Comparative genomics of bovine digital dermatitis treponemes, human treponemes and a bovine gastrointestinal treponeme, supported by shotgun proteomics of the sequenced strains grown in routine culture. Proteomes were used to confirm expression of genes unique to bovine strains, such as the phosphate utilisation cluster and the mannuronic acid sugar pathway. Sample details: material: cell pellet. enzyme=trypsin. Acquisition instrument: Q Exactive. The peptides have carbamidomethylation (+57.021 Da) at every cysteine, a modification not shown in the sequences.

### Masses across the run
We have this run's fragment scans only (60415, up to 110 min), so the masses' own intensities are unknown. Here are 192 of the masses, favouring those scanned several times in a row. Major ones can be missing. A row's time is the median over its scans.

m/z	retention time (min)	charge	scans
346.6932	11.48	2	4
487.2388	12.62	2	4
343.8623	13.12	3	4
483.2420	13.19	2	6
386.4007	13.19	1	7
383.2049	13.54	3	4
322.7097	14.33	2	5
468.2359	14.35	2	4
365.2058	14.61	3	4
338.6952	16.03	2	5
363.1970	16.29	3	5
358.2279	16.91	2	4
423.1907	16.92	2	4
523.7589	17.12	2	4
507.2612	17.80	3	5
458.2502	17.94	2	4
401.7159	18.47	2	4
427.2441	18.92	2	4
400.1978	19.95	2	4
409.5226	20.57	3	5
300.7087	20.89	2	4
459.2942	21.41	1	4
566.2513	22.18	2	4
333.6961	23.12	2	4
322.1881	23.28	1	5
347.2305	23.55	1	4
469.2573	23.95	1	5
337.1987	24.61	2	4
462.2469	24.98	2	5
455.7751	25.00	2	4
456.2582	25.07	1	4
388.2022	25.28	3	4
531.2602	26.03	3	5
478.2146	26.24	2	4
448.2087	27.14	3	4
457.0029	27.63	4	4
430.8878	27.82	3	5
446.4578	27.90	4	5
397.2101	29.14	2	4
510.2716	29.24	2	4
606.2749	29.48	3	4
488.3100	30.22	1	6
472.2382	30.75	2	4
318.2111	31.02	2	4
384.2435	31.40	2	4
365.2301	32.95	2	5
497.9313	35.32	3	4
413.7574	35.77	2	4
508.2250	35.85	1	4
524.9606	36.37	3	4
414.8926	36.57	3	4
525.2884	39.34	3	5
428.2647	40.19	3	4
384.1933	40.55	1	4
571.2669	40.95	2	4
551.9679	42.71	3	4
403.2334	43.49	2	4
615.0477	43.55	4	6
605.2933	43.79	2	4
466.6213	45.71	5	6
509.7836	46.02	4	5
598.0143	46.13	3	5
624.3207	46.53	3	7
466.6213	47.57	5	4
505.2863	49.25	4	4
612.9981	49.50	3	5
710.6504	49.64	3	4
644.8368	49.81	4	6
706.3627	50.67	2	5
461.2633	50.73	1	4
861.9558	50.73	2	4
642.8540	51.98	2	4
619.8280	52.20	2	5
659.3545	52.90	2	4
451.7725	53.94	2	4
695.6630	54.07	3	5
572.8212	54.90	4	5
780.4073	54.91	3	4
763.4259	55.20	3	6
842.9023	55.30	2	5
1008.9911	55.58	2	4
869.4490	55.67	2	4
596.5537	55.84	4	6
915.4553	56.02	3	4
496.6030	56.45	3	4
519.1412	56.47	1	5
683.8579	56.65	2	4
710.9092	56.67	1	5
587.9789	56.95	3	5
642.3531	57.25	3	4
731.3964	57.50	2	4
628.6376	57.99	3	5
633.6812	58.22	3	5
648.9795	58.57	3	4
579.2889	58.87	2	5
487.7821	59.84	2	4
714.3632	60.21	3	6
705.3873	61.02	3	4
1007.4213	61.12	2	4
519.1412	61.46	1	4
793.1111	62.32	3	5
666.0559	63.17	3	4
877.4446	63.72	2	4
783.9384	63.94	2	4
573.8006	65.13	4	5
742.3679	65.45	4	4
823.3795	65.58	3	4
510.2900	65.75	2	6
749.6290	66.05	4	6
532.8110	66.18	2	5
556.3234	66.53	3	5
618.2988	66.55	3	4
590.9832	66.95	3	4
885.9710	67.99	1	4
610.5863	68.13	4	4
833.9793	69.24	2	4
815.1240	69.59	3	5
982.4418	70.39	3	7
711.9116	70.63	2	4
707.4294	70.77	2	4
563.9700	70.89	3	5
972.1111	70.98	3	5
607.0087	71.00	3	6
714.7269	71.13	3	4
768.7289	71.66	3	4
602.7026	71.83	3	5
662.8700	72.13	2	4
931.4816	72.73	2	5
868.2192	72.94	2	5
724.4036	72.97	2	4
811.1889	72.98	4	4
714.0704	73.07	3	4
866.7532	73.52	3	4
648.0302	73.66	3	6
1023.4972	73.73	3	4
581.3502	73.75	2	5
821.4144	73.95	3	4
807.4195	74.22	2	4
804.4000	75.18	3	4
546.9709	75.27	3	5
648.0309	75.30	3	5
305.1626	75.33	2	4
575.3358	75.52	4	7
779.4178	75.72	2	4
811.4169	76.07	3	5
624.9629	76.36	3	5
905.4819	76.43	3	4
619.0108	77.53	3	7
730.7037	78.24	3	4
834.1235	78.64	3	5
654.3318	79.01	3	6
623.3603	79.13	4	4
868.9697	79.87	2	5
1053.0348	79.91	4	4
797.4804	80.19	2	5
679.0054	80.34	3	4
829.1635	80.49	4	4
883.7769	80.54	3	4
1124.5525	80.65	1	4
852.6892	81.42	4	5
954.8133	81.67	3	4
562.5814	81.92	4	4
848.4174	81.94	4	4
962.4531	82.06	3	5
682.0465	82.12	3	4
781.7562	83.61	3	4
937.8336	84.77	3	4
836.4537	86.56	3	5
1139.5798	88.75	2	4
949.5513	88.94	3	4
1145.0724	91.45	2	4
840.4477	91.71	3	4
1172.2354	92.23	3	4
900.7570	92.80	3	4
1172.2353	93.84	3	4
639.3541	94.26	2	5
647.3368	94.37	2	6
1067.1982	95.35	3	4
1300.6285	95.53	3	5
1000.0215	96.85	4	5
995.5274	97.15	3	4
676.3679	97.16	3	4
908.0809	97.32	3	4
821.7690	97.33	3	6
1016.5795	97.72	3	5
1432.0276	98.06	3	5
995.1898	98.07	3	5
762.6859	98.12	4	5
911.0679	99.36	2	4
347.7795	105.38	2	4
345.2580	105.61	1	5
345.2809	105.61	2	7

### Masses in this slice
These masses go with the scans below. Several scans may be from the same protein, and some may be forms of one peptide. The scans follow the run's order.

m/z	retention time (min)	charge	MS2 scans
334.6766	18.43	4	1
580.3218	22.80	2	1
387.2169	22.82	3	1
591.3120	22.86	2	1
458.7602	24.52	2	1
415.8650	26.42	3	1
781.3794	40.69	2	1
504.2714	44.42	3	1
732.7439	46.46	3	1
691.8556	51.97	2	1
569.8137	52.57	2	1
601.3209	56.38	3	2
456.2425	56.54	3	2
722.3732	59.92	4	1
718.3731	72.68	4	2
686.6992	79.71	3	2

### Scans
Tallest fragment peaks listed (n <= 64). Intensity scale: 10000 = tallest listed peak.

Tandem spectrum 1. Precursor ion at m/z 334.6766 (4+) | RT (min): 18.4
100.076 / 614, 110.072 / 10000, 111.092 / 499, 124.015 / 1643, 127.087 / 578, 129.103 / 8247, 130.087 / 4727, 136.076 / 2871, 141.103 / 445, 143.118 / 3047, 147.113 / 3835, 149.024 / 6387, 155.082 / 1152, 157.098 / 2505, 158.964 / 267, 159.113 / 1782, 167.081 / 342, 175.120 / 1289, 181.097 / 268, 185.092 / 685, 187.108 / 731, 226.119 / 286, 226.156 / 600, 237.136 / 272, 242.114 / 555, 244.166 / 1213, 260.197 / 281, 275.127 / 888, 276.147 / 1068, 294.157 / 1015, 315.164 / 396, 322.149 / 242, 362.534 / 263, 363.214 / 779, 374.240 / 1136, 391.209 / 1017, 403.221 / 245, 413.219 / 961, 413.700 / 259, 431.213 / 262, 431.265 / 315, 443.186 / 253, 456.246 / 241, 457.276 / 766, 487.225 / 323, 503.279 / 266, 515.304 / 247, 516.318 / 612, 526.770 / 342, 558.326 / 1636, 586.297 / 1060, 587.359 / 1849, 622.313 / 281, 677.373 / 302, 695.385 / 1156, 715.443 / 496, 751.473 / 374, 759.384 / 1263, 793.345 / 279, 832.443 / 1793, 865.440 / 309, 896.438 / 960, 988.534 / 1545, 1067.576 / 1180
Candidate peptides:
- VSPGVHHTM[+15.9949]GGIK, near certain
From: Urocanate reductase (FUT82_06015, A0AAE6ISU1, Treponema phagedenis)
Annotation: 110.072 -> imm H | 129.103 -> y1-H2O+ | 130.087 -> y1-NH3+ | 147.113 -> y1+ | 159.113 -> y3++ | 187.108 -> b2+ | 242.114 -> internal-SPG | 260.197 -> y2+ | 294.157 -> internal-GVH | 374.240 -> y4+ | 391.209 -> internal-PGVH | 431.213 -> internal-GVHH | 457.276 -> y5-CH4SO+ | 526.770 -> y10++ | 558.326 -> y6-CH4SO+ | 695.385 -> y7-CH4SO+ | 759.384 -> y7+ | 832.443 -> y8-CH4SO+ | 896.438 -> y8+ | 988.534 -> y10-CH4SO+

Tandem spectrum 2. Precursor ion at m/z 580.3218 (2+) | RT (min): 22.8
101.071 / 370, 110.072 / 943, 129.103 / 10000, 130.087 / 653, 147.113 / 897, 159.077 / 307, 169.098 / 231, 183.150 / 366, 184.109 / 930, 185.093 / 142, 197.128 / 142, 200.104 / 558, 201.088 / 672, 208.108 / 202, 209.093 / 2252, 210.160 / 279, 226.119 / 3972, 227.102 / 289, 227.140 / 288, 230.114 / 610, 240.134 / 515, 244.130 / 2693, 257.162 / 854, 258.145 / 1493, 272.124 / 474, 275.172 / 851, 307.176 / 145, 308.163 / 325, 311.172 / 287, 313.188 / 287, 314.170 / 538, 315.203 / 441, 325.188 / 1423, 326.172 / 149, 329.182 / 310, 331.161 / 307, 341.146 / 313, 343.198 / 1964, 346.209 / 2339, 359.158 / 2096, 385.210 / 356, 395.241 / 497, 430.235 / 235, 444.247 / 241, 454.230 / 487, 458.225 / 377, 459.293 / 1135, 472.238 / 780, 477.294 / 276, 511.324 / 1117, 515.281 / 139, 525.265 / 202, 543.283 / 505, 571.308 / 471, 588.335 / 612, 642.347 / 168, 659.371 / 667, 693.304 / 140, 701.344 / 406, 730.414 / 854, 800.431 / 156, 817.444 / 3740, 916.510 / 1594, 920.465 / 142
Candidate peptides:
- DKVSAAEIAQK, near certain
From: Urocanate reductase (FUT82_06015, A0AAE6ISU1, Treponema phagedenis)
Annotation: 101.071 -> imm Q | 129.103 -> y1-H2O+ | 130.087 -> y1-NH3+ | 147.113 -> y1+ | 159.077 -> internal-SA | 200.104 -> internal-AQ | 201.088 -> internal-AE | 226.119 -> b2-H2O+ | 227.102 -> b2-NH3+ | 230.114 -> internal-SAA | 244.130 -> b2+ | 257.162 -> y2-H2O+ | 258.145 -> y2-NH3+ | 272.124 -> internal-AAE | 275.172 -> y2+ | 313.188 -> internal-IAQ | 314.170 -> internal-AEI | 315.203 -> a3+ | 325.188 -> b3-H2O+ | 326.172 -> b3-NH3+ | 329.182 -> y3-NH3+ | 343.198 -> b3+ | 346.209 -> y3+ | 359.158 -> internal-SAAE | 385.210 -> internal-AAEI | 430.235 -> b4+ | 459.293 -> y4+ | 571.308 -> prec-H2O++ | 588.335 -> y5+ | 642.347 -> y6-NH3+ | 659.371 -> y6+ | 701.344 -> b7+ | 730.414 -> y7+ | 817.444 -> y8+ | 916.510 -> y9+

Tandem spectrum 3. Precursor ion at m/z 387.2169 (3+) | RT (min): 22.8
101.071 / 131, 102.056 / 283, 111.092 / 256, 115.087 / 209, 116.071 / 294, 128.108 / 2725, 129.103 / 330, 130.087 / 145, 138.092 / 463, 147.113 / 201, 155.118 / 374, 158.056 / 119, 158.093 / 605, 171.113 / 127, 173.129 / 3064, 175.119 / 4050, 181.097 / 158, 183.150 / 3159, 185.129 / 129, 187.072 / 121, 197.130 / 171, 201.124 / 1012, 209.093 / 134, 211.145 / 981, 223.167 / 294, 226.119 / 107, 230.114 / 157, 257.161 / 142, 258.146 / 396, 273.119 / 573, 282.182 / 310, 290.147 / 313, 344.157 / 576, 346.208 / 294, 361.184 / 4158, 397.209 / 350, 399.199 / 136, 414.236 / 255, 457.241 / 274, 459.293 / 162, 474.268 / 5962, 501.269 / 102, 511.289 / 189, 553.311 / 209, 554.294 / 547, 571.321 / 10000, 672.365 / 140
Same neutral mass as scan 2, at another charge and at about the same time. Recurring here: that scan's y1+, y3+ and y4+.
Candidate peptides:
- DKVSAAEIAQK, very likely
From: Urocanate reductase (FUT82_06015, A0AAE6ISU1, Treponema phagedenis)
Annotation: 101.071 -> imm Q | 102.056 -> imm E | 129.103 -> y1-H2O+ | 130.087 -> y1-NH3+ | 138.092 -> y2++ | 147.113 -> y1+ | 226.119 -> b2-H2O+ | 257.161 -> y2-H2O+ | 258.146 -> y2-NH3+ | 346.208 -> y3+ | 459.293 -> y4+ | 501.269 -> b5+ | 554.294 -> b6-H2O+
Likely also present: VTPLADR (2+, m/z 386.22): 175.119 -> y1+ | 201.124 -> b2+ | 290.147 -> y2+ | 361.184 -> y3+ | 474.268 -> y4+ | 571.321 -> y5+ | 672.365 -> y6+

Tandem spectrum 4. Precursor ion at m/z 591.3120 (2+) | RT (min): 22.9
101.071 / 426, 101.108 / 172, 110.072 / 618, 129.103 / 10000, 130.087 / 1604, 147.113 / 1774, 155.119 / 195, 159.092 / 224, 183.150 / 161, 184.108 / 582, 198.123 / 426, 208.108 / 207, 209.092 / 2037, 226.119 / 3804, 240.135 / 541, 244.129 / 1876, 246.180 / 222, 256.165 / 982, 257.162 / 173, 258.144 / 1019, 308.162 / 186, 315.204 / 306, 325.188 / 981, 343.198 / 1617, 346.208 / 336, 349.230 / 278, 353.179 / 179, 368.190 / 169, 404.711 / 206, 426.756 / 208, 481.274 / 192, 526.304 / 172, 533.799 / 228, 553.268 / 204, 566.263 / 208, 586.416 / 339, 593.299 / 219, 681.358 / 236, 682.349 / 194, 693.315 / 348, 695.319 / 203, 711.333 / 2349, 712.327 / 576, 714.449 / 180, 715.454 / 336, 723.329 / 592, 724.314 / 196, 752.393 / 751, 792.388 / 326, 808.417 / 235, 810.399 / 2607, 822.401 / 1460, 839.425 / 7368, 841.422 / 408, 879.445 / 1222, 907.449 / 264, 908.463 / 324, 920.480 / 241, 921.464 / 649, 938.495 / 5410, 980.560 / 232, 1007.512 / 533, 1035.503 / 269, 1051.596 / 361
Relative to scan 2, this peptide measures about 21.98 Da heavier. The peaks in common include that scan's b2+, b3+, y1+ and y3+. Shifted by that mass: scan 2's b7+ to 723.329, y6+ to 681.358, y7+ to 752.393, y8+ to 839.425, y9+ to 938.495.
Candidate peptides:
- DKVSAAEIAQK plus a sodium ion in place of a proton (+21.982 Da), site not determined, very likely
From: Urocanate reductase (FUT82_06015, A0AAE6ISU1, Treponema phagedenis)
Annotation: 101.071 -> imm Q | 101.108 -> imm K | 129.103 -> y1-H2O+ | 130.087 -> y1-NH3+ | 147.113 -> y1+ | 226.119 -> b2-H2O+ | 244.129 -> b2+ | 257.162 -> y2-H2O+ | 258.144 -> y2-NH3+ | 315.204 -> a3+ | 325.188 -> b3-H2O+ | 343.198 -> b3+ | 346.208 -> y3+ | 368.190 -> y7-NH3++ | 533.799 -> y10++ | 681.358 -> y6+ | 723.329 -> b7+ | 752.393 -> y7+ | 822.401 -> y8-NH3+ | 839.425 -> y8+ | 907.449 -> b9+ | 920.480 -> y9-H2O+ | 921.464 -> y9-NH3+ | 938.495 -> y9+ | 1007.512 -> a10+ | 1035.503 -> b10+

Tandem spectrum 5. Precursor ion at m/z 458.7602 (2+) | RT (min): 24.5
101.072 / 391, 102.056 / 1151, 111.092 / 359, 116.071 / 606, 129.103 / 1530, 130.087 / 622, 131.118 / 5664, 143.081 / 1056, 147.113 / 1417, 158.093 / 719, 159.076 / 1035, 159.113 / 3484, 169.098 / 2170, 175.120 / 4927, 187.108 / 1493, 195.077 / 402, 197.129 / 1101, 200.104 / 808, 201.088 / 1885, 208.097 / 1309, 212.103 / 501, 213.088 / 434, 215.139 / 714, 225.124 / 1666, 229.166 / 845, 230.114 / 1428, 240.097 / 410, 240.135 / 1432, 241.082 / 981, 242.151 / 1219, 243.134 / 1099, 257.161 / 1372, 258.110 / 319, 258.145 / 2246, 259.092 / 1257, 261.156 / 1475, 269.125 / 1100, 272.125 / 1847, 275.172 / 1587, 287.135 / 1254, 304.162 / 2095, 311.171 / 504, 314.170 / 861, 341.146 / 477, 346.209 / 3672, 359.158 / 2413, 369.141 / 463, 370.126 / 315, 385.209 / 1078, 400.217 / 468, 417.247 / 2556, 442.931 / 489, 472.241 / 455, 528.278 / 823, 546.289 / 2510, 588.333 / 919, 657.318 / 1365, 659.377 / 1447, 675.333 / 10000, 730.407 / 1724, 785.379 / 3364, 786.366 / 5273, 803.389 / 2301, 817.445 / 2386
Compared with scan 3, this peptide measures about 243.12 Da lighter. Recurring here: that scan's y1+ and y3+. Moved by the same mass: scan 3's b5+ to 258.145 (b3+ here).
Candidate peptides:
- VSAAEIAQK, near certain
From: Urocanate reductase (FUT82_06015, A0AAE6ISU1, Treponema phagedenis)
Annotation: 101.072 -> imm Q | 102.056 -> imm E | 129.103 -> y1-H2O+ | 130.087 -> y1-NH3+ | 147.113 -> y1+ | 159.113 -> a2+ | 169.098 -> b2-H2O+ | 187.108 -> b2+ | 212.103 -> internal-SAA-H2O | 230.114 -> internal-SAA | 240.135 -> b3-H2O+ | 257.161 -> y2-H2O+ | 258.145 -> b3+ | 272.125 -> internal-AAE | 275.172 -> y2+ | 311.171 -> b4-H2O+ | 314.170 -> internal-AEI | 346.209 -> y3+ | 359.158 -> internal-SAAE | 385.209 -> internal-AAEI | 400.217 -> y8-H2O++ | 588.333 -> y5+ | 659.377 -> y6+ | 730.407 -> y7+ | 817.445 -> y8+
Likely also present: LQEEIER (2+, m/z 458.74): 175.120 -> y1+ | 242.151 -> b2+ | 304.162 -> y2+ | 417.247 -> y3+ | 546.289 -> y4+ | 675.333 -> y5+ | 803.389 -> y6+

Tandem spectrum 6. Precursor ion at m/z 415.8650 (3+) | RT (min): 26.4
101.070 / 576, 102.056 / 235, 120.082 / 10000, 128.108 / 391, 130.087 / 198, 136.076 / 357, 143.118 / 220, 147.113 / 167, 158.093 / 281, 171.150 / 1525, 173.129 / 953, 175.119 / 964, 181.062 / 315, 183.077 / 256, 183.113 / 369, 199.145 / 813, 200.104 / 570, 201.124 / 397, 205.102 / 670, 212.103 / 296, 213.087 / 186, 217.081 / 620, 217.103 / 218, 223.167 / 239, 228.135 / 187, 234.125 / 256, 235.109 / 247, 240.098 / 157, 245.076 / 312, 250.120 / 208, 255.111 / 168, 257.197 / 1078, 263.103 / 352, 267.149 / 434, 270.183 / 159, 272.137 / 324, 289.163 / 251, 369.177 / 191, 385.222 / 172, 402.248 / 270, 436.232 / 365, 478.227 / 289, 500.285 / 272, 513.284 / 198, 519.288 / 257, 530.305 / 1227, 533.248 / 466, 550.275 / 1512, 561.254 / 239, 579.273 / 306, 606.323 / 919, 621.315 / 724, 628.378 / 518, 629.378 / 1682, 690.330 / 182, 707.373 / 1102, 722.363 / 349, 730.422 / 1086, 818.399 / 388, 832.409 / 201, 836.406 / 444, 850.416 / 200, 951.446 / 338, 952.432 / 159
Candidate peptides:
- FFDETSTRDK, near certain
From: Urocanate reductase (FUT82_06015, A0AAE6ISU1, Treponema phagedenis)
Annotation: 102.056 -> imm E | 120.082 -> imm F | 130.087 -> y1-NH3+ | 147.113 -> y1+ | 267.149 -> a2+ | 519.288 -> y4+ | 606.323 -> y5+ | 690.330 -> y6-NH3+ | 707.373 -> y6+ | 818.399 -> y7-H2O+ | 836.406 -> y7+ | 951.446 -> y8+
Likely also present: VVAQQTANFNR (3+, m/z 416.56): 175.119 -> y1+ | 199.145 -> b2+ | 270.183 -> b3+ | 289.163 -> y2+ | 436.232 -> y3+ | 550.275 -> y4+ | 621.315 -> y5+ | 722.363 -> y6+ | 850.416 -> y7+

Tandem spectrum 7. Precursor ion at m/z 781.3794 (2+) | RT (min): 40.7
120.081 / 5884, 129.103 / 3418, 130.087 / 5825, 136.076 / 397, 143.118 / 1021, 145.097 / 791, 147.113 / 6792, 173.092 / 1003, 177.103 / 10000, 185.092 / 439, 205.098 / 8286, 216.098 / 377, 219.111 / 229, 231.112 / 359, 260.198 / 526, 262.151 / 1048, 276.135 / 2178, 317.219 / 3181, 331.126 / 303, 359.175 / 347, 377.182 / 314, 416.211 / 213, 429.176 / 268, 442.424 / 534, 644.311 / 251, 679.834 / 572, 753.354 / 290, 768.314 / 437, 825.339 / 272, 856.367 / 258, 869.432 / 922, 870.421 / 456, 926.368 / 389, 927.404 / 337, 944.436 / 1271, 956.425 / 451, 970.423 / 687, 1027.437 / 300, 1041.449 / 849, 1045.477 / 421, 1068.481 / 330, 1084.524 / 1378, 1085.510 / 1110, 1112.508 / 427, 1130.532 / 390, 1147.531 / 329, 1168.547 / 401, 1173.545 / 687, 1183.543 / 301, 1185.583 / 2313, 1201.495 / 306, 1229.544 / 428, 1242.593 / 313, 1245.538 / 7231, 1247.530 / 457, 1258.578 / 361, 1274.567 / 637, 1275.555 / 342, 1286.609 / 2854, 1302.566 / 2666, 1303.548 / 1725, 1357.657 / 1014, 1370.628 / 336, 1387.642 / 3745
Candidate peptides:
- GFATTNTSGITGDGIK + a sodium ion in place of a proton (+21.982 Da) (site open), very likely
From: Urocanate reductase (FUT82_06015, A0AAE6ISU1, Treponema phagedenis)
Annotation: 120.081 -> imm F | 129.103 -> y1-H2O+ | 130.087 -> y1-NH3+ | 145.097 -> internal-AT-CO | 147.113 -> y1+ | 173.092 -> internal-AT | 177.103 -> a2+ | 205.098 -> b2+ | 216.098 -> internal-TN | 219.111 -> internal-FA | 260.198 -> y2+ | 276.135 -> b3+ | 317.219 -> y3+ | 359.175 -> b4-H2O+ | 377.182 -> b4+ | 869.432 -> y9+ | 1084.524 -> y11+ | 1168.547 -> y12-NH3+ | 1185.583 -> y12+ | 1245.538 -> b13+ | 1274.567 -> a14+ | 1286.609 -> y13+ | 1302.566 -> b14+ | 1357.657 -> y14+

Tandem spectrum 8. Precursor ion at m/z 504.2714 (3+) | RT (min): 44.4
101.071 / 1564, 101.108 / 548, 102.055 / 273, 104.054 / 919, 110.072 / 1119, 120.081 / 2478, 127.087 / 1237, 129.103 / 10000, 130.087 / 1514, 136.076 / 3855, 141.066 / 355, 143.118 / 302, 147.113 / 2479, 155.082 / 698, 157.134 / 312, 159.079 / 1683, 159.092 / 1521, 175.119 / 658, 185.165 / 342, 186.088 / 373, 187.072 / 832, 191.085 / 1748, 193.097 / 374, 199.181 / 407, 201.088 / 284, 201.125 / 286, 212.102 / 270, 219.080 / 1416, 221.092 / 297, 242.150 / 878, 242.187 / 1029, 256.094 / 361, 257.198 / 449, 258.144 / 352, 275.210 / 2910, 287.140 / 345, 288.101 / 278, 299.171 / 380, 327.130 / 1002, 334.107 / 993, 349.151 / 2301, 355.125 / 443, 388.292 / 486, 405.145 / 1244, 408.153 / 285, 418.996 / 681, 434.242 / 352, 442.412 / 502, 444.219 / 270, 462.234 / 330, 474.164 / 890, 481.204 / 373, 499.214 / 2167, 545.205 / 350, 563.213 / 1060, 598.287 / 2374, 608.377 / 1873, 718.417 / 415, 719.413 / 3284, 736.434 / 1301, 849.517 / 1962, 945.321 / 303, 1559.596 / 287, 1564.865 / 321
Candidate peptides:
- M[+15.9949]ADASAVIQGYIKK, near certain
From: Urocanate reductase (FUT82_06015, A0AAE6ISU1, Treponema phagedenis)
Annotation: 101.071 -> imm Q | 101.108 -> imm K | 104.054 -> imm M | 129.103 -> y1-H2O+ | 130.087 -> y1-NH3+ | 136.076 -> imm Y | 147.113 -> y1+ | 155.082 -> b2-CH4SO+ | 191.085 -> a2+ | 219.080 -> b2+ | 257.198 -> y2-H2O+ | 258.144 -> internal-SAV | 275.210 -> y2+ | 299.171 -> internal-IQG | 334.107 -> b3+ | 349.151 -> internal-QGY | 388.292 -> y3+ | 405.145 -> b4+ | 462.234 -> internal-IQGY | 474.164 -> b5-H2O+ | 499.214 -> b6-CH4SO+ | 545.205 -> b6-H2O+ | 563.213 -> b6+ | 598.287 -> b7-CH4SO+ | 608.377 -> y5+ | 719.413 -> y6-NH3+ | 736.434 -> y6+ | 849.517 -> y7+

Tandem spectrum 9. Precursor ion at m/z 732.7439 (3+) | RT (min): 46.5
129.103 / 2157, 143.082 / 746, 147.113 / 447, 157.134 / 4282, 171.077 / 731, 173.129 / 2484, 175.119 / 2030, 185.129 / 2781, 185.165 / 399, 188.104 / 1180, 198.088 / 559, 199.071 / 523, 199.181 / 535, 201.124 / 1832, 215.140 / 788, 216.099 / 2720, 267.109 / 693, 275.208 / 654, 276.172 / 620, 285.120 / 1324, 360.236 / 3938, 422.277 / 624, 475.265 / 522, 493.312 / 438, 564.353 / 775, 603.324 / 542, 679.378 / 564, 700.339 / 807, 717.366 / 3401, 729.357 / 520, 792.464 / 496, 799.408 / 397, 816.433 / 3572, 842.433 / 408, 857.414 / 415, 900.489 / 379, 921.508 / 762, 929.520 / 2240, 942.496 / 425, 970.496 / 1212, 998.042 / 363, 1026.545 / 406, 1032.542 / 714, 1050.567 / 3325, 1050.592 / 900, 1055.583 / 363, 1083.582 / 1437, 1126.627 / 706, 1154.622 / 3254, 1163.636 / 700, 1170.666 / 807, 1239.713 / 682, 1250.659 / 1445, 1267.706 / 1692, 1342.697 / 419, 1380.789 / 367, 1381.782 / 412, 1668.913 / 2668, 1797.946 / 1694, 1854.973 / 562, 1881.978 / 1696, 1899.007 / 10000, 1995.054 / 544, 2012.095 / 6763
Candidate peptides:
- ALITEGLRGDGAILVNQDGKR, near certain
From: Urocanate reductase (FUT82_06015, A0AAE6ISU1, Treponema phagedenis)
Annotation: 157.134 -> a2+ | 175.119 -> y1+ | 185.129 -> b2+ | 215.140 -> internal-IT | 360.236 -> y3+ | 475.265 -> y4+ | 603.324 -> y5+ | 700.339 -> y6-NH3+ | 717.366 -> y6+ | 799.408 -> y7-NH3+ | 816.433 -> y7+ | 929.520 -> y8+ | 998.042 -> y19-NH3++ | 1055.583 -> a11+ | 1083.582 -> b11+ | 1126.627 -> a12+ | 1154.622 -> b12+ | 1170.666 -> y11+ | 1239.713 -> a13+ | 1267.706 -> b13+ | 1380.789 -> b14+ | 1381.782 -> b14+ isotope | 1668.913 -> y16+ | 1797.946 -> y17+ | 1881.978 -> y18-NH3+ | 1899.007 -> y18+ | 1995.054 -> y19-NH3+ | 2012.095 -> y19+

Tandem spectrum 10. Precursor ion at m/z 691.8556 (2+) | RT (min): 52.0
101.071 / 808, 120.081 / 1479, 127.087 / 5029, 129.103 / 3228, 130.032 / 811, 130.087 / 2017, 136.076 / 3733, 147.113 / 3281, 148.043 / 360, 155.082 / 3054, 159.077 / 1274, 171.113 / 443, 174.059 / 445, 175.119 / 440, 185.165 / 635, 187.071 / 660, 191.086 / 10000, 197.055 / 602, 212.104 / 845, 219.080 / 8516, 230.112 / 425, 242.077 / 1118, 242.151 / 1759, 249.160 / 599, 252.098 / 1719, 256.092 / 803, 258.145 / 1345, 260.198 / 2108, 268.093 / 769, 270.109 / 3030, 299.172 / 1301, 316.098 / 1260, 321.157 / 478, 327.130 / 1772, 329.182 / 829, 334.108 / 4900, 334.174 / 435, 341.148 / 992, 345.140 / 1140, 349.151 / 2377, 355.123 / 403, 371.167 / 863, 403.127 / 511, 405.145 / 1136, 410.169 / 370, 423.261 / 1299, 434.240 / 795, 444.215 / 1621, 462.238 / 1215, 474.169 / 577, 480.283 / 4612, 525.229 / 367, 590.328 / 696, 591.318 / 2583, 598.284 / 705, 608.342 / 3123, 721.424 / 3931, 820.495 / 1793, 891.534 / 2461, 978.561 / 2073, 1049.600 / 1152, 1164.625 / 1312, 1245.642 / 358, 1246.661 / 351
Relative to scan 8, this peptide measures about 128.10 Da lighter. Recurring here: that scan's b2+, b3+, b4+ and y1+. Shifted by that mass: that scan's y3+ to 260.198 (y2+ here), y5+ to 480.283 (y4+ here), y6+ to 608.342 (y5+ here), y7+ to 721.424 (y6+ here).
Candidate peptides:
- M[+15.9949]ADASAVIQGYIK, near certain
From: Urocanate reductase (FUT82_06015, A0AAE6ISU1, Treponema phagedenis)
Annotation: 101.071 -> imm Q | 129.103 -> y1-H2O+ | 130.087 -> y1-NH3+ | 136.076 -> imm Y | 147.113 -> y1+ | 155.082 -> b2-CH4SO+ | 159.077 -> internal-AS | 171.113 -> internal-AV | 187.071 -> internal-AD | 191.086 -> a2+ | 212.104 -> internal-ASA-H2O | 219.080 -> b2+ | 230.112 -> internal-ASA | 242.151 -> internal-IQ | 258.145 -> internal-SAV | 260.198 -> y2+ | 270.109 -> b3-CH4SO+ | 299.172 -> internal-IQG | 316.098 -> b3-H2O+ | 329.182 -> internal-ASAV | 334.108 -> b3+ | 341.148 -> b4-CH4SO+ | 345.140 -> internal-ADAS | 349.151 -> internal-QGY | 405.145 -> b4+ | 423.261 -> y3+ | 462.238 -> internal-IQGY | 474.169 -> b5-H2O+ | 480.283 -> y4+ | 591.318 -> y5-NH3+ | 598.284 -> b7-CH4SO+ | 608.342 -> y5+ | 721.424 -> y6+ | 820.495 -> y7+ | 891.534 -> y8+ | 978.561 -> y9+ | 1049.600 -> y10+ | 1164.625 -> y11+

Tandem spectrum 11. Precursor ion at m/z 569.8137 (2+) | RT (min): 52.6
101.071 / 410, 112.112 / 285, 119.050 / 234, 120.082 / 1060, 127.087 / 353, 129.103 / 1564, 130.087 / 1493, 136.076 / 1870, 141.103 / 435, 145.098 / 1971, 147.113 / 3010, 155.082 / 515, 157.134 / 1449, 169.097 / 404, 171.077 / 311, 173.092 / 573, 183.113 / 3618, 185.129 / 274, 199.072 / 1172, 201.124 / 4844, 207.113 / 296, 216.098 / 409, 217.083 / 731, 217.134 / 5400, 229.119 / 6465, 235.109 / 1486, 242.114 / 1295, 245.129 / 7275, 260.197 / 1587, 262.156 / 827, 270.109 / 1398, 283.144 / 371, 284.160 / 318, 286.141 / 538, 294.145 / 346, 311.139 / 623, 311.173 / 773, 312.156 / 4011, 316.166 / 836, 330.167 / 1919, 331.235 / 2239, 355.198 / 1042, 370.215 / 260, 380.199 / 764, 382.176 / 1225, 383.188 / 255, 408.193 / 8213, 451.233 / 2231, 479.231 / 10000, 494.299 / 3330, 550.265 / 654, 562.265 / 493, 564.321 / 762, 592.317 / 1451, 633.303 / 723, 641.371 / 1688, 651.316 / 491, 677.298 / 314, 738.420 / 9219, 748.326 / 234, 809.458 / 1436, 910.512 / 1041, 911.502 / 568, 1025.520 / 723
Candidate peptides:
- LDTAPFYAIK, near certain
From: Urocanate reductase (FUT82_06015, A0AAE6ISU1, Treponema phagedenis)
Annotation: 120.082 -> imm F | 129.103 -> y1-H2O+ | 130.087 -> y1-NH3+ | 136.076 -> imm Y | 141.103 -> internal-AP-CO | 145.098 -> internal-TA-CO | 147.113 -> y1+ | 155.082 -> internal-TA-H2O | 157.134 -> internal-AI-CO | 169.097 -> internal-AP | 173.092 -> internal-TA | 185.129 -> internal-AI | 199.072 -> internal-DT-H2O | 201.124 -> a2+ | 207.113 -> internal-YA-CO | 217.083 -> internal-DT | 217.134 -> internal-PF-CO | 229.119 -> b2+ | 235.109 -> internal-YA | 245.129 -> internal-PF | 260.197 -> y2+ | 283.144 -> internal-FY-CO | 311.139 -> internal-FY | 312.156 -> b3-H2O+ | 316.166 -> internal-APF | 330.167 -> b3+ | 331.235 -> y3+ | 382.176 -> internal-FYA | 408.193 -> internal-PFY | 479.231 -> internal-APFY | 494.299 -> y4+ | 592.317 -> internal-PFYAI | 641.371 -> y5+ | 738.420 -> y6+ | 809.458 -> y7+ | 910.512 -> y8+

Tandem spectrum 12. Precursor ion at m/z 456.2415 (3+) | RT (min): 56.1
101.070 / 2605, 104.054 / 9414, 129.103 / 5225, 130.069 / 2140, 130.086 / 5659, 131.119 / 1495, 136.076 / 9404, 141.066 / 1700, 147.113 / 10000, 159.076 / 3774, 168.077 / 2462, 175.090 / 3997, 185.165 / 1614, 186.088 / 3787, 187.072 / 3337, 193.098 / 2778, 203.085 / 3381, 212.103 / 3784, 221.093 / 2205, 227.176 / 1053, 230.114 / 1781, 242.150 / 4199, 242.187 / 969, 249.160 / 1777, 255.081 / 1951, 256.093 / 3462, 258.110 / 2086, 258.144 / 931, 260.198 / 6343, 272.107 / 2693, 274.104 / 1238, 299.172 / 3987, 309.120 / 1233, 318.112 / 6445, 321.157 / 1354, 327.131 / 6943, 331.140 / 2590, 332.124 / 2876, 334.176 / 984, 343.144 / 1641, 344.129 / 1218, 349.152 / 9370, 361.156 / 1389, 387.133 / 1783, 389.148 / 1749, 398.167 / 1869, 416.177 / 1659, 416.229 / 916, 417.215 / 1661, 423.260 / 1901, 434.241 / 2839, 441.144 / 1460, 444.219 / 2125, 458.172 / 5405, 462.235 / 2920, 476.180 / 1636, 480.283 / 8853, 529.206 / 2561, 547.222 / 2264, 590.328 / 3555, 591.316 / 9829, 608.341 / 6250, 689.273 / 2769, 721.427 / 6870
Compared with scan 10, this peptide measures about 15.99 Da lighter. The peaks in common include scan 10's y1+, y2+, y3+, y4+, y5+ and y6+. Moved by the same mass: that scan's b2+ to 203.085, b3+ to 318.112, b4+ to 389.148.
Candidate peptides:
- MADASAVIQGYIK, near certain
From: Urocanate reductase (FUT82_06015, A0AAE6ISU1, Treponema phagedenis)
Annotation: 101.070 -> imm Q | 104.054 -> imm M | 129.103 -> y1-H2O+ | 130.086 -> y1-NH3+ | 136.076 -> imm Y | 141.066 -> internal-AS-H2O | 147.113 -> y1+ | 159.076 -> internal-AS | 175.090 -> a2+ | 186.088 -> internal-QG | 187.072 -> internal-AD | 193.098 -> internal-GY-CO | 203.085 -> b2+ | 212.103 -> internal-ASA-H2O | 221.093 -> internal-GY | 230.114 -> internal-ASA | 242.150 -> internal-IQ | 242.187 -> y2-H2O+ | 256.093 -> internal-DAS-H2O | 258.110 -> internal-ADA | 258.144 -> internal-SAV | 260.198 -> y2+ | 274.104 -> internal-DAS | 299.172 -> internal-IQG | 318.112 -> b3+ | 334.176 -> internal-GYI | 349.152 -> internal-QGY | 361.156 -> a4+ | 389.148 -> b4+ | 423.260 -> y3+ | 458.172 -> b5-H2O+ | 462.235 -> internal-IQGY | 476.180 -> b5+ | 480.283 -> y4+ | 529.206 -> b6-H2O+ | 547.222 -> b6+ | 591.316 -> y5-NH3+ | 608.341 -> y5+ | 721.427 -> y6+

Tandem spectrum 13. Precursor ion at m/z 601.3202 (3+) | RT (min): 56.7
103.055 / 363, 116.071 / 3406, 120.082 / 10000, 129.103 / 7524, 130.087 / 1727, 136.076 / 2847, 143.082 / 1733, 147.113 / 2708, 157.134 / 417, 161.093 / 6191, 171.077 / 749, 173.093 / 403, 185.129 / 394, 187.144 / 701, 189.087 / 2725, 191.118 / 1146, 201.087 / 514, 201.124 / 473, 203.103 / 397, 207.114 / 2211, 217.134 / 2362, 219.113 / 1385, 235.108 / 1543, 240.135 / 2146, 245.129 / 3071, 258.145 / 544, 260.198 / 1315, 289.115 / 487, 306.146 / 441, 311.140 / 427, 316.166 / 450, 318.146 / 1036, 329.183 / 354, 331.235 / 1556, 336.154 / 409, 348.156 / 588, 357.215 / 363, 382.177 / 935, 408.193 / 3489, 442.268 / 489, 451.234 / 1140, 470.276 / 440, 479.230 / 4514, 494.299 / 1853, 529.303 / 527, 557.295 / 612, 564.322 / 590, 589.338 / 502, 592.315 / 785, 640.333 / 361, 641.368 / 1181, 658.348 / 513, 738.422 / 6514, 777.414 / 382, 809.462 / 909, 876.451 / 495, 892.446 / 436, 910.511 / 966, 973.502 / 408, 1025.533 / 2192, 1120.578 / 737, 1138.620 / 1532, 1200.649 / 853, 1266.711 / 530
Compared with scan 11, the neutral mass is about 663.33 Da heavier. Recurring here: scan 11's y1+, y2+, y3+, y4+, y5+, y6+, y7+ and y8+. Shifted by that mass: scan 11's b2+ to 892.446 (b8+ here).
Candidate peptides:
- TSFAEKLDTAPFYAIK, near certain
From: Urocanate reductase (FUT82_06015, A0AAE6ISU1, Treponema phagedenis)
Annotation: 120.082 -> imm F | 129.103 -> y1-H2O+ | 130.087 -> y1-NH3+ | 136.076 -> imm Y | 147.113 -> y1+ | 157.134 -> internal-AI-CO | 161.093 -> a2+ | 171.077 -> b2-H2O+ | 173.093 -> internal-TA | 185.129 -> internal-AI | 189.087 -> b2+ | 191.118 -> internal-FA-CO | 201.087 -> internal-AE | 207.114 -> internal-SF-CO | 217.134 -> internal-PF-CO | 219.113 -> internal-FA | 235.108 -> internal-SF | 240.135 -> internal-EK-H2O | 245.129 -> internal-PF | 258.145 -> internal-EK | 260.198 -> y2+ | 306.146 -> internal-SFA | 311.140 -> internal-FY | 316.166 -> internal-APF | 318.146 -> b3-H2O+ | 329.183 -> internal-AEK | 331.235 -> y3+ | 336.154 -> b3+ | 348.156 -> internal-FAE | 357.215 -> internal-KLD | 382.177 -> internal-FYA | 408.193 -> internal-PFY | 442.268 -> internal-AEKL | 479.230 -> internal-APFY | 494.299 -> y4+ | 592.315 -> internal-PFYAI | 641.368 -> y5+ | 738.422 -> y6+ | 777.414 -> b7+ | 809.462 -> y7+ | 892.446 -> b8+ | 910.511 -> y8+ | 1025.533 -> y9+ | 1138.620 -> y10+ | 1266.711 -> y11+

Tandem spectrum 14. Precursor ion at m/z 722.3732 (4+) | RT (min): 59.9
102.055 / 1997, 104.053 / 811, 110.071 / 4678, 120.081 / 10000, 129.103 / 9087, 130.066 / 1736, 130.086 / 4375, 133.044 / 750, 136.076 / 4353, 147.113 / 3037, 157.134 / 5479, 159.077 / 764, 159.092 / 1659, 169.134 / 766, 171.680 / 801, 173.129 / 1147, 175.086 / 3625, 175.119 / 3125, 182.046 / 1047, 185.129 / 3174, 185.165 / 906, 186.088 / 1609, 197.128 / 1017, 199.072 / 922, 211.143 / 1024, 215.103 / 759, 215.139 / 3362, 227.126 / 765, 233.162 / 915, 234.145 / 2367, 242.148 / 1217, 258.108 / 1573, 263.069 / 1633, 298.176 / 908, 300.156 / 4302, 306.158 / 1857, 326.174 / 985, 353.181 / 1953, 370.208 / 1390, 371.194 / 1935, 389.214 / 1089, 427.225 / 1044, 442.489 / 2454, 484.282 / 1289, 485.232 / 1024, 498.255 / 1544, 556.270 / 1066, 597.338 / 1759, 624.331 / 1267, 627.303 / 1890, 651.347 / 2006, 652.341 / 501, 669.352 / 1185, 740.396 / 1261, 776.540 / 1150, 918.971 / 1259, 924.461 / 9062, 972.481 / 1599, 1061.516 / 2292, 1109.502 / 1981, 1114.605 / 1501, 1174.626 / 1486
Candidate peptides:
- IADALNAALVDM[+15.9949]EQIQIHPTVEYTSK, near certain
From: Urocanate reductase (FUT82_06015, A0AAE6ISU1, Treponema phagedenis)
Annotation: 102.055 -> imm E | 104.053 -> imm M | 110.071 -> imm H | 129.103 -> y1-H2O+ | 130.086 -> y1-NH3+ | 136.076 -> imm Y | 147.113 -> y1+ | 157.134 -> a2+ | 159.092 -> y3-H2O++ | 185.129 -> b2+ | 186.088 -> internal-NA | 215.103 -> internal-VD | 234.145 -> y2+ | 242.148 -> internal-QI | 258.108 -> internal-EQ | 263.069 -> internal-DM[+15.9949] | 298.176 -> internal-PTV | 300.156 -> b3+ | 353.181 -> b4-H2O+ | 370.208 -> internal-QIQ | 371.194 -> b4+ | 484.282 -> b5+ | 498.255 -> y4+ | 627.303 -> y5+ | 651.347 -> b7-H2O+ | 652.341 -> b7-NH3+ | 669.352 -> b7+ | 740.396 -> b8+ | 924.461 -> y8+ | 1061.516 -> y9+ | 1174.626 -> y10+

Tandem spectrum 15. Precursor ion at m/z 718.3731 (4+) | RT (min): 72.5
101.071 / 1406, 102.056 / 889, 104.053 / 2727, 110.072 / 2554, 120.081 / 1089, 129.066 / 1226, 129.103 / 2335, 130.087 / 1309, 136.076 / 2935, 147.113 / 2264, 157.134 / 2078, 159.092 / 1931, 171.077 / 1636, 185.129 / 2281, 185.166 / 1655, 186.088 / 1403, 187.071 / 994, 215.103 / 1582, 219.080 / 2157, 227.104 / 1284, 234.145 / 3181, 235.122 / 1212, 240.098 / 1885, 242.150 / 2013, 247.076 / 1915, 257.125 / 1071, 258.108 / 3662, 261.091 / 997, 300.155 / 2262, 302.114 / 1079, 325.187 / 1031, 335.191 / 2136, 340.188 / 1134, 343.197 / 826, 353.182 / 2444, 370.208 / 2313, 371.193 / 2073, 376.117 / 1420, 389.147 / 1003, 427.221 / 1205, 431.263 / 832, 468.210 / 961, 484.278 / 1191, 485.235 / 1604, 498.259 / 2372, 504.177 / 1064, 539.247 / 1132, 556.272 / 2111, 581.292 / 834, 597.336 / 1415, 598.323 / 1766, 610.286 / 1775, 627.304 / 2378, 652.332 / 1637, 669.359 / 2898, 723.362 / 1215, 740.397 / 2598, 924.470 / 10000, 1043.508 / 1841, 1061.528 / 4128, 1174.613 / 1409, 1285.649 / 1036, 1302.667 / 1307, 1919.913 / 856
Compared with scan 14, this peptide measures about 16.00 Da lighter. Shared peaks include that scan's b8+, y1+, y2+, y4+, y5+, y8+, y9+ and y10+.
Candidate peptides:
- IADALNAALVDMEQIQIHPTVEYTSK, near certain
From: Urocanate reductase (FUT82_06015, A0AAE6ISU1, Treponema phagedenis)
Annotation: 101.071 -> imm Q | 102.056 -> imm E | 104.053 -> imm M | 110.072 -> imm H | 129.103 -> y1-H2O+ | 130.087 -> y1-NH3+ | 136.076 -> imm Y | 147.113 -> y1+ | 157.134 -> a2+ | 185.129 -> b2+ | 186.088 -> internal-NA | 187.071 -> internal-AD | 215.103 -> internal-VD | 219.080 -> internal-DM-CO | 234.145 -> y2+ | 235.122 -> internal-HP | 240.098 -> internal-EQ-H2O | 242.150 -> internal-QI | 247.076 -> internal-DM | 257.125 -> internal-NAA | 258.108 -> internal-EQ | 261.091 -> internal-ME | 300.155 -> b3+ | 335.191 -> y3+ | 343.197 -> a4+ | 353.182 -> b4-H2O+ | 370.208 -> internal-QIQ | 371.193 -> b4+ | 376.117 -> internal-DME | 389.147 -> internal-MEQ | 427.221 -> internal-PTVE | 484.278 -> b5+ | 498.259 -> y4+ | 504.177 -> internal-DMEQ | 581.292 -> b6-NH3+ | 598.323 -> b6+ | 627.304 -> y5+ | 652.332 -> b7-NH3+ | 669.359 -> b7+ | 723.362 -> b8-NH3+ | 740.397 -> b8+ | 924.470 -> y8+ | 1061.528 -> y9+ | 1174.613 -> y10+ | 1285.649 -> y11-NH3+ | 1302.667 -> y11+

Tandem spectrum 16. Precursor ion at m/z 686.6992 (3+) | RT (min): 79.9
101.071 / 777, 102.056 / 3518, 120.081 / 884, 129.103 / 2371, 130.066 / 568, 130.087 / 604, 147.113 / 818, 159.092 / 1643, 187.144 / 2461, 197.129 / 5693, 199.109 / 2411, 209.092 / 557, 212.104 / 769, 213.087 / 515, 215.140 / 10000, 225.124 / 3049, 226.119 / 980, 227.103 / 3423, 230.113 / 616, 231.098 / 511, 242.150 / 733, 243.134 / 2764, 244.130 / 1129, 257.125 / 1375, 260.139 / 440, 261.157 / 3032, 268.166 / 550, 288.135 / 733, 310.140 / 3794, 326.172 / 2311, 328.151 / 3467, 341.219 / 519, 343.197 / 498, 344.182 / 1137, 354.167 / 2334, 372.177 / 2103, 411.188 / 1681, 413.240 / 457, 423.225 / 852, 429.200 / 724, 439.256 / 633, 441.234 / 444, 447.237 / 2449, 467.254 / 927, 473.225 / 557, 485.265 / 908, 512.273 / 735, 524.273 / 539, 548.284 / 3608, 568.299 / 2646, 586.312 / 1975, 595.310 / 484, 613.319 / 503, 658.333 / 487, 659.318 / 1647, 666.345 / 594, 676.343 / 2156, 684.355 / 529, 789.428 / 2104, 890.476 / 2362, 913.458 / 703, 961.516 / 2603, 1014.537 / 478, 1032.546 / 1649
Candidate peptides:
- EIEITPETLAATLQTWNK, near certain
From: Urocanate reductase (FUT82_06015, A0AAE6ISU1, Treponema phagedenis)
Annotation: 101.071 -> imm Q | 102.056 -> a1+ | 129.103 -> y1-H2O+ | 130.087 -> y1-NH3+ | 147.113 -> y1+ | 159.092 -> imm W | 199.109 -> internal-TP | 209.092 -> internal-PE-H2O | 212.104 -> internal-QT-H2O | 213.087 -> internal-ET-H2O | 215.140 -> a2+ | 225.124 -> b2-H2O+ | 227.103 -> internal-PE | 230.113 -> internal-QT | 231.098 -> internal-ET | 242.150 -> internal-LQ | 243.134 -> b2+ | 244.130 -> y2-NH3+ | 260.139 -> internal-TW-CO | 261.157 -> y2+ | 288.135 -> internal-TW | 310.140 -> internal-TPE-H2O | 328.151 -> internal-TPE | 343.197 -> internal-TLQ | 344.182 -> a3+ | 354.167 -> b3-H2O+ | 372.177 -> b3+ | 429.200 -> internal-TPET | 441.234 -> internal-EITP | 447.237 -> y3+ | 467.254 -> b4-H2O+ | 485.265 -> b4+ | 512.273 -> internal-PETLA | 548.284 -> y4+ | 568.299 -> b5-H2O+ | 586.312 -> b5+ | 658.333 -> y5-H2O+ | 659.318 -> y5-NH3+ | 676.343 -> y5+ | 789.428 -> y6+ | 890.476 -> y7+ | 913.458 -> b8+ | 961.516 -> y8+ | 1014.537 -> y9-H2O+ | 1032.546 -> y9+

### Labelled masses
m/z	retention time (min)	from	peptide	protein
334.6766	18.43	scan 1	VSPGVHHTM[+15.9949]GGIK	Urocanate reductase (A0AAE6ISU1)
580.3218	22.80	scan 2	DKVSAAEIAQK	Urocanate reductase (A0AAE6ISU1)
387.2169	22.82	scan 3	DKVSAAEIAQK	Urocanate reductase (A0AAE6ISU1)
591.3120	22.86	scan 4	DKVSAAEIAQK and a sodium ion in place of a proton (+21.982 Da), position not fixed by the fragments	Urocanate reductase (A0AAE6ISU1)
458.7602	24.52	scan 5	VSAAEIAQK	Urocanate reductase (A0AAE6ISU1)
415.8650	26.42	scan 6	FFDETSTRDK	Urocanate reductase (A0AAE6ISU1)
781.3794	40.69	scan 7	GFATTNTSGITGDGIK, carrying a sodium ion in place of a proton (+21.982 Da) at an undetermined site	Urocanate reductase (A0AAE6ISU1)
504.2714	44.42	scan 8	M[+15.9949]ADASAVIQGYIKK	Urocanate reductase (A0AAE6ISU1)
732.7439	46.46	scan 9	ALITEGLRGDGAILVNQDGKR	Urocanate reductase (A0AAE6ISU1)
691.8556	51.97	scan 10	M[+15.9949]ADASAVIQGYIK	Urocanate reductase (A0AAE6ISU1)
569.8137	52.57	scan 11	LDTAPFYAIK	Urocanate reductase (A0AAE6ISU1)
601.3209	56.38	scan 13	TSFAEKLDTAPFYAIK	Urocanate reductase (A0AAE6ISU1)
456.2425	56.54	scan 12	MADASAVIQGYIK	Urocanate reductase (A0AAE6ISU1)
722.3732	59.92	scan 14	IADALNAALVDM[+15.9949]EQIQIHPTVEYTSK	Urocanate reductase (A0AAE6ISU1)
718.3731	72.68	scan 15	IADALNAALVDMEQIQIHPTVEYTSK	Urocanate reductase (A0AAE6ISU1)
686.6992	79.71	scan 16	EIEITPETLAATLQTWNK	Urocanate reductase (A0AAE6ISU1)

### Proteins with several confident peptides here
- Scans 1, 2, 3, 4, 5, 6, 7, 8, 9, 10, 11, 12, 13, 14, 15 and 16: 12 peptides of Urocanate reductase (FUT82_06015, A0AAE6ISU1, Treponema phagedenis). These scans cover residues 375-456, 468-481, 496-513 and 526-554 of its 613 residues.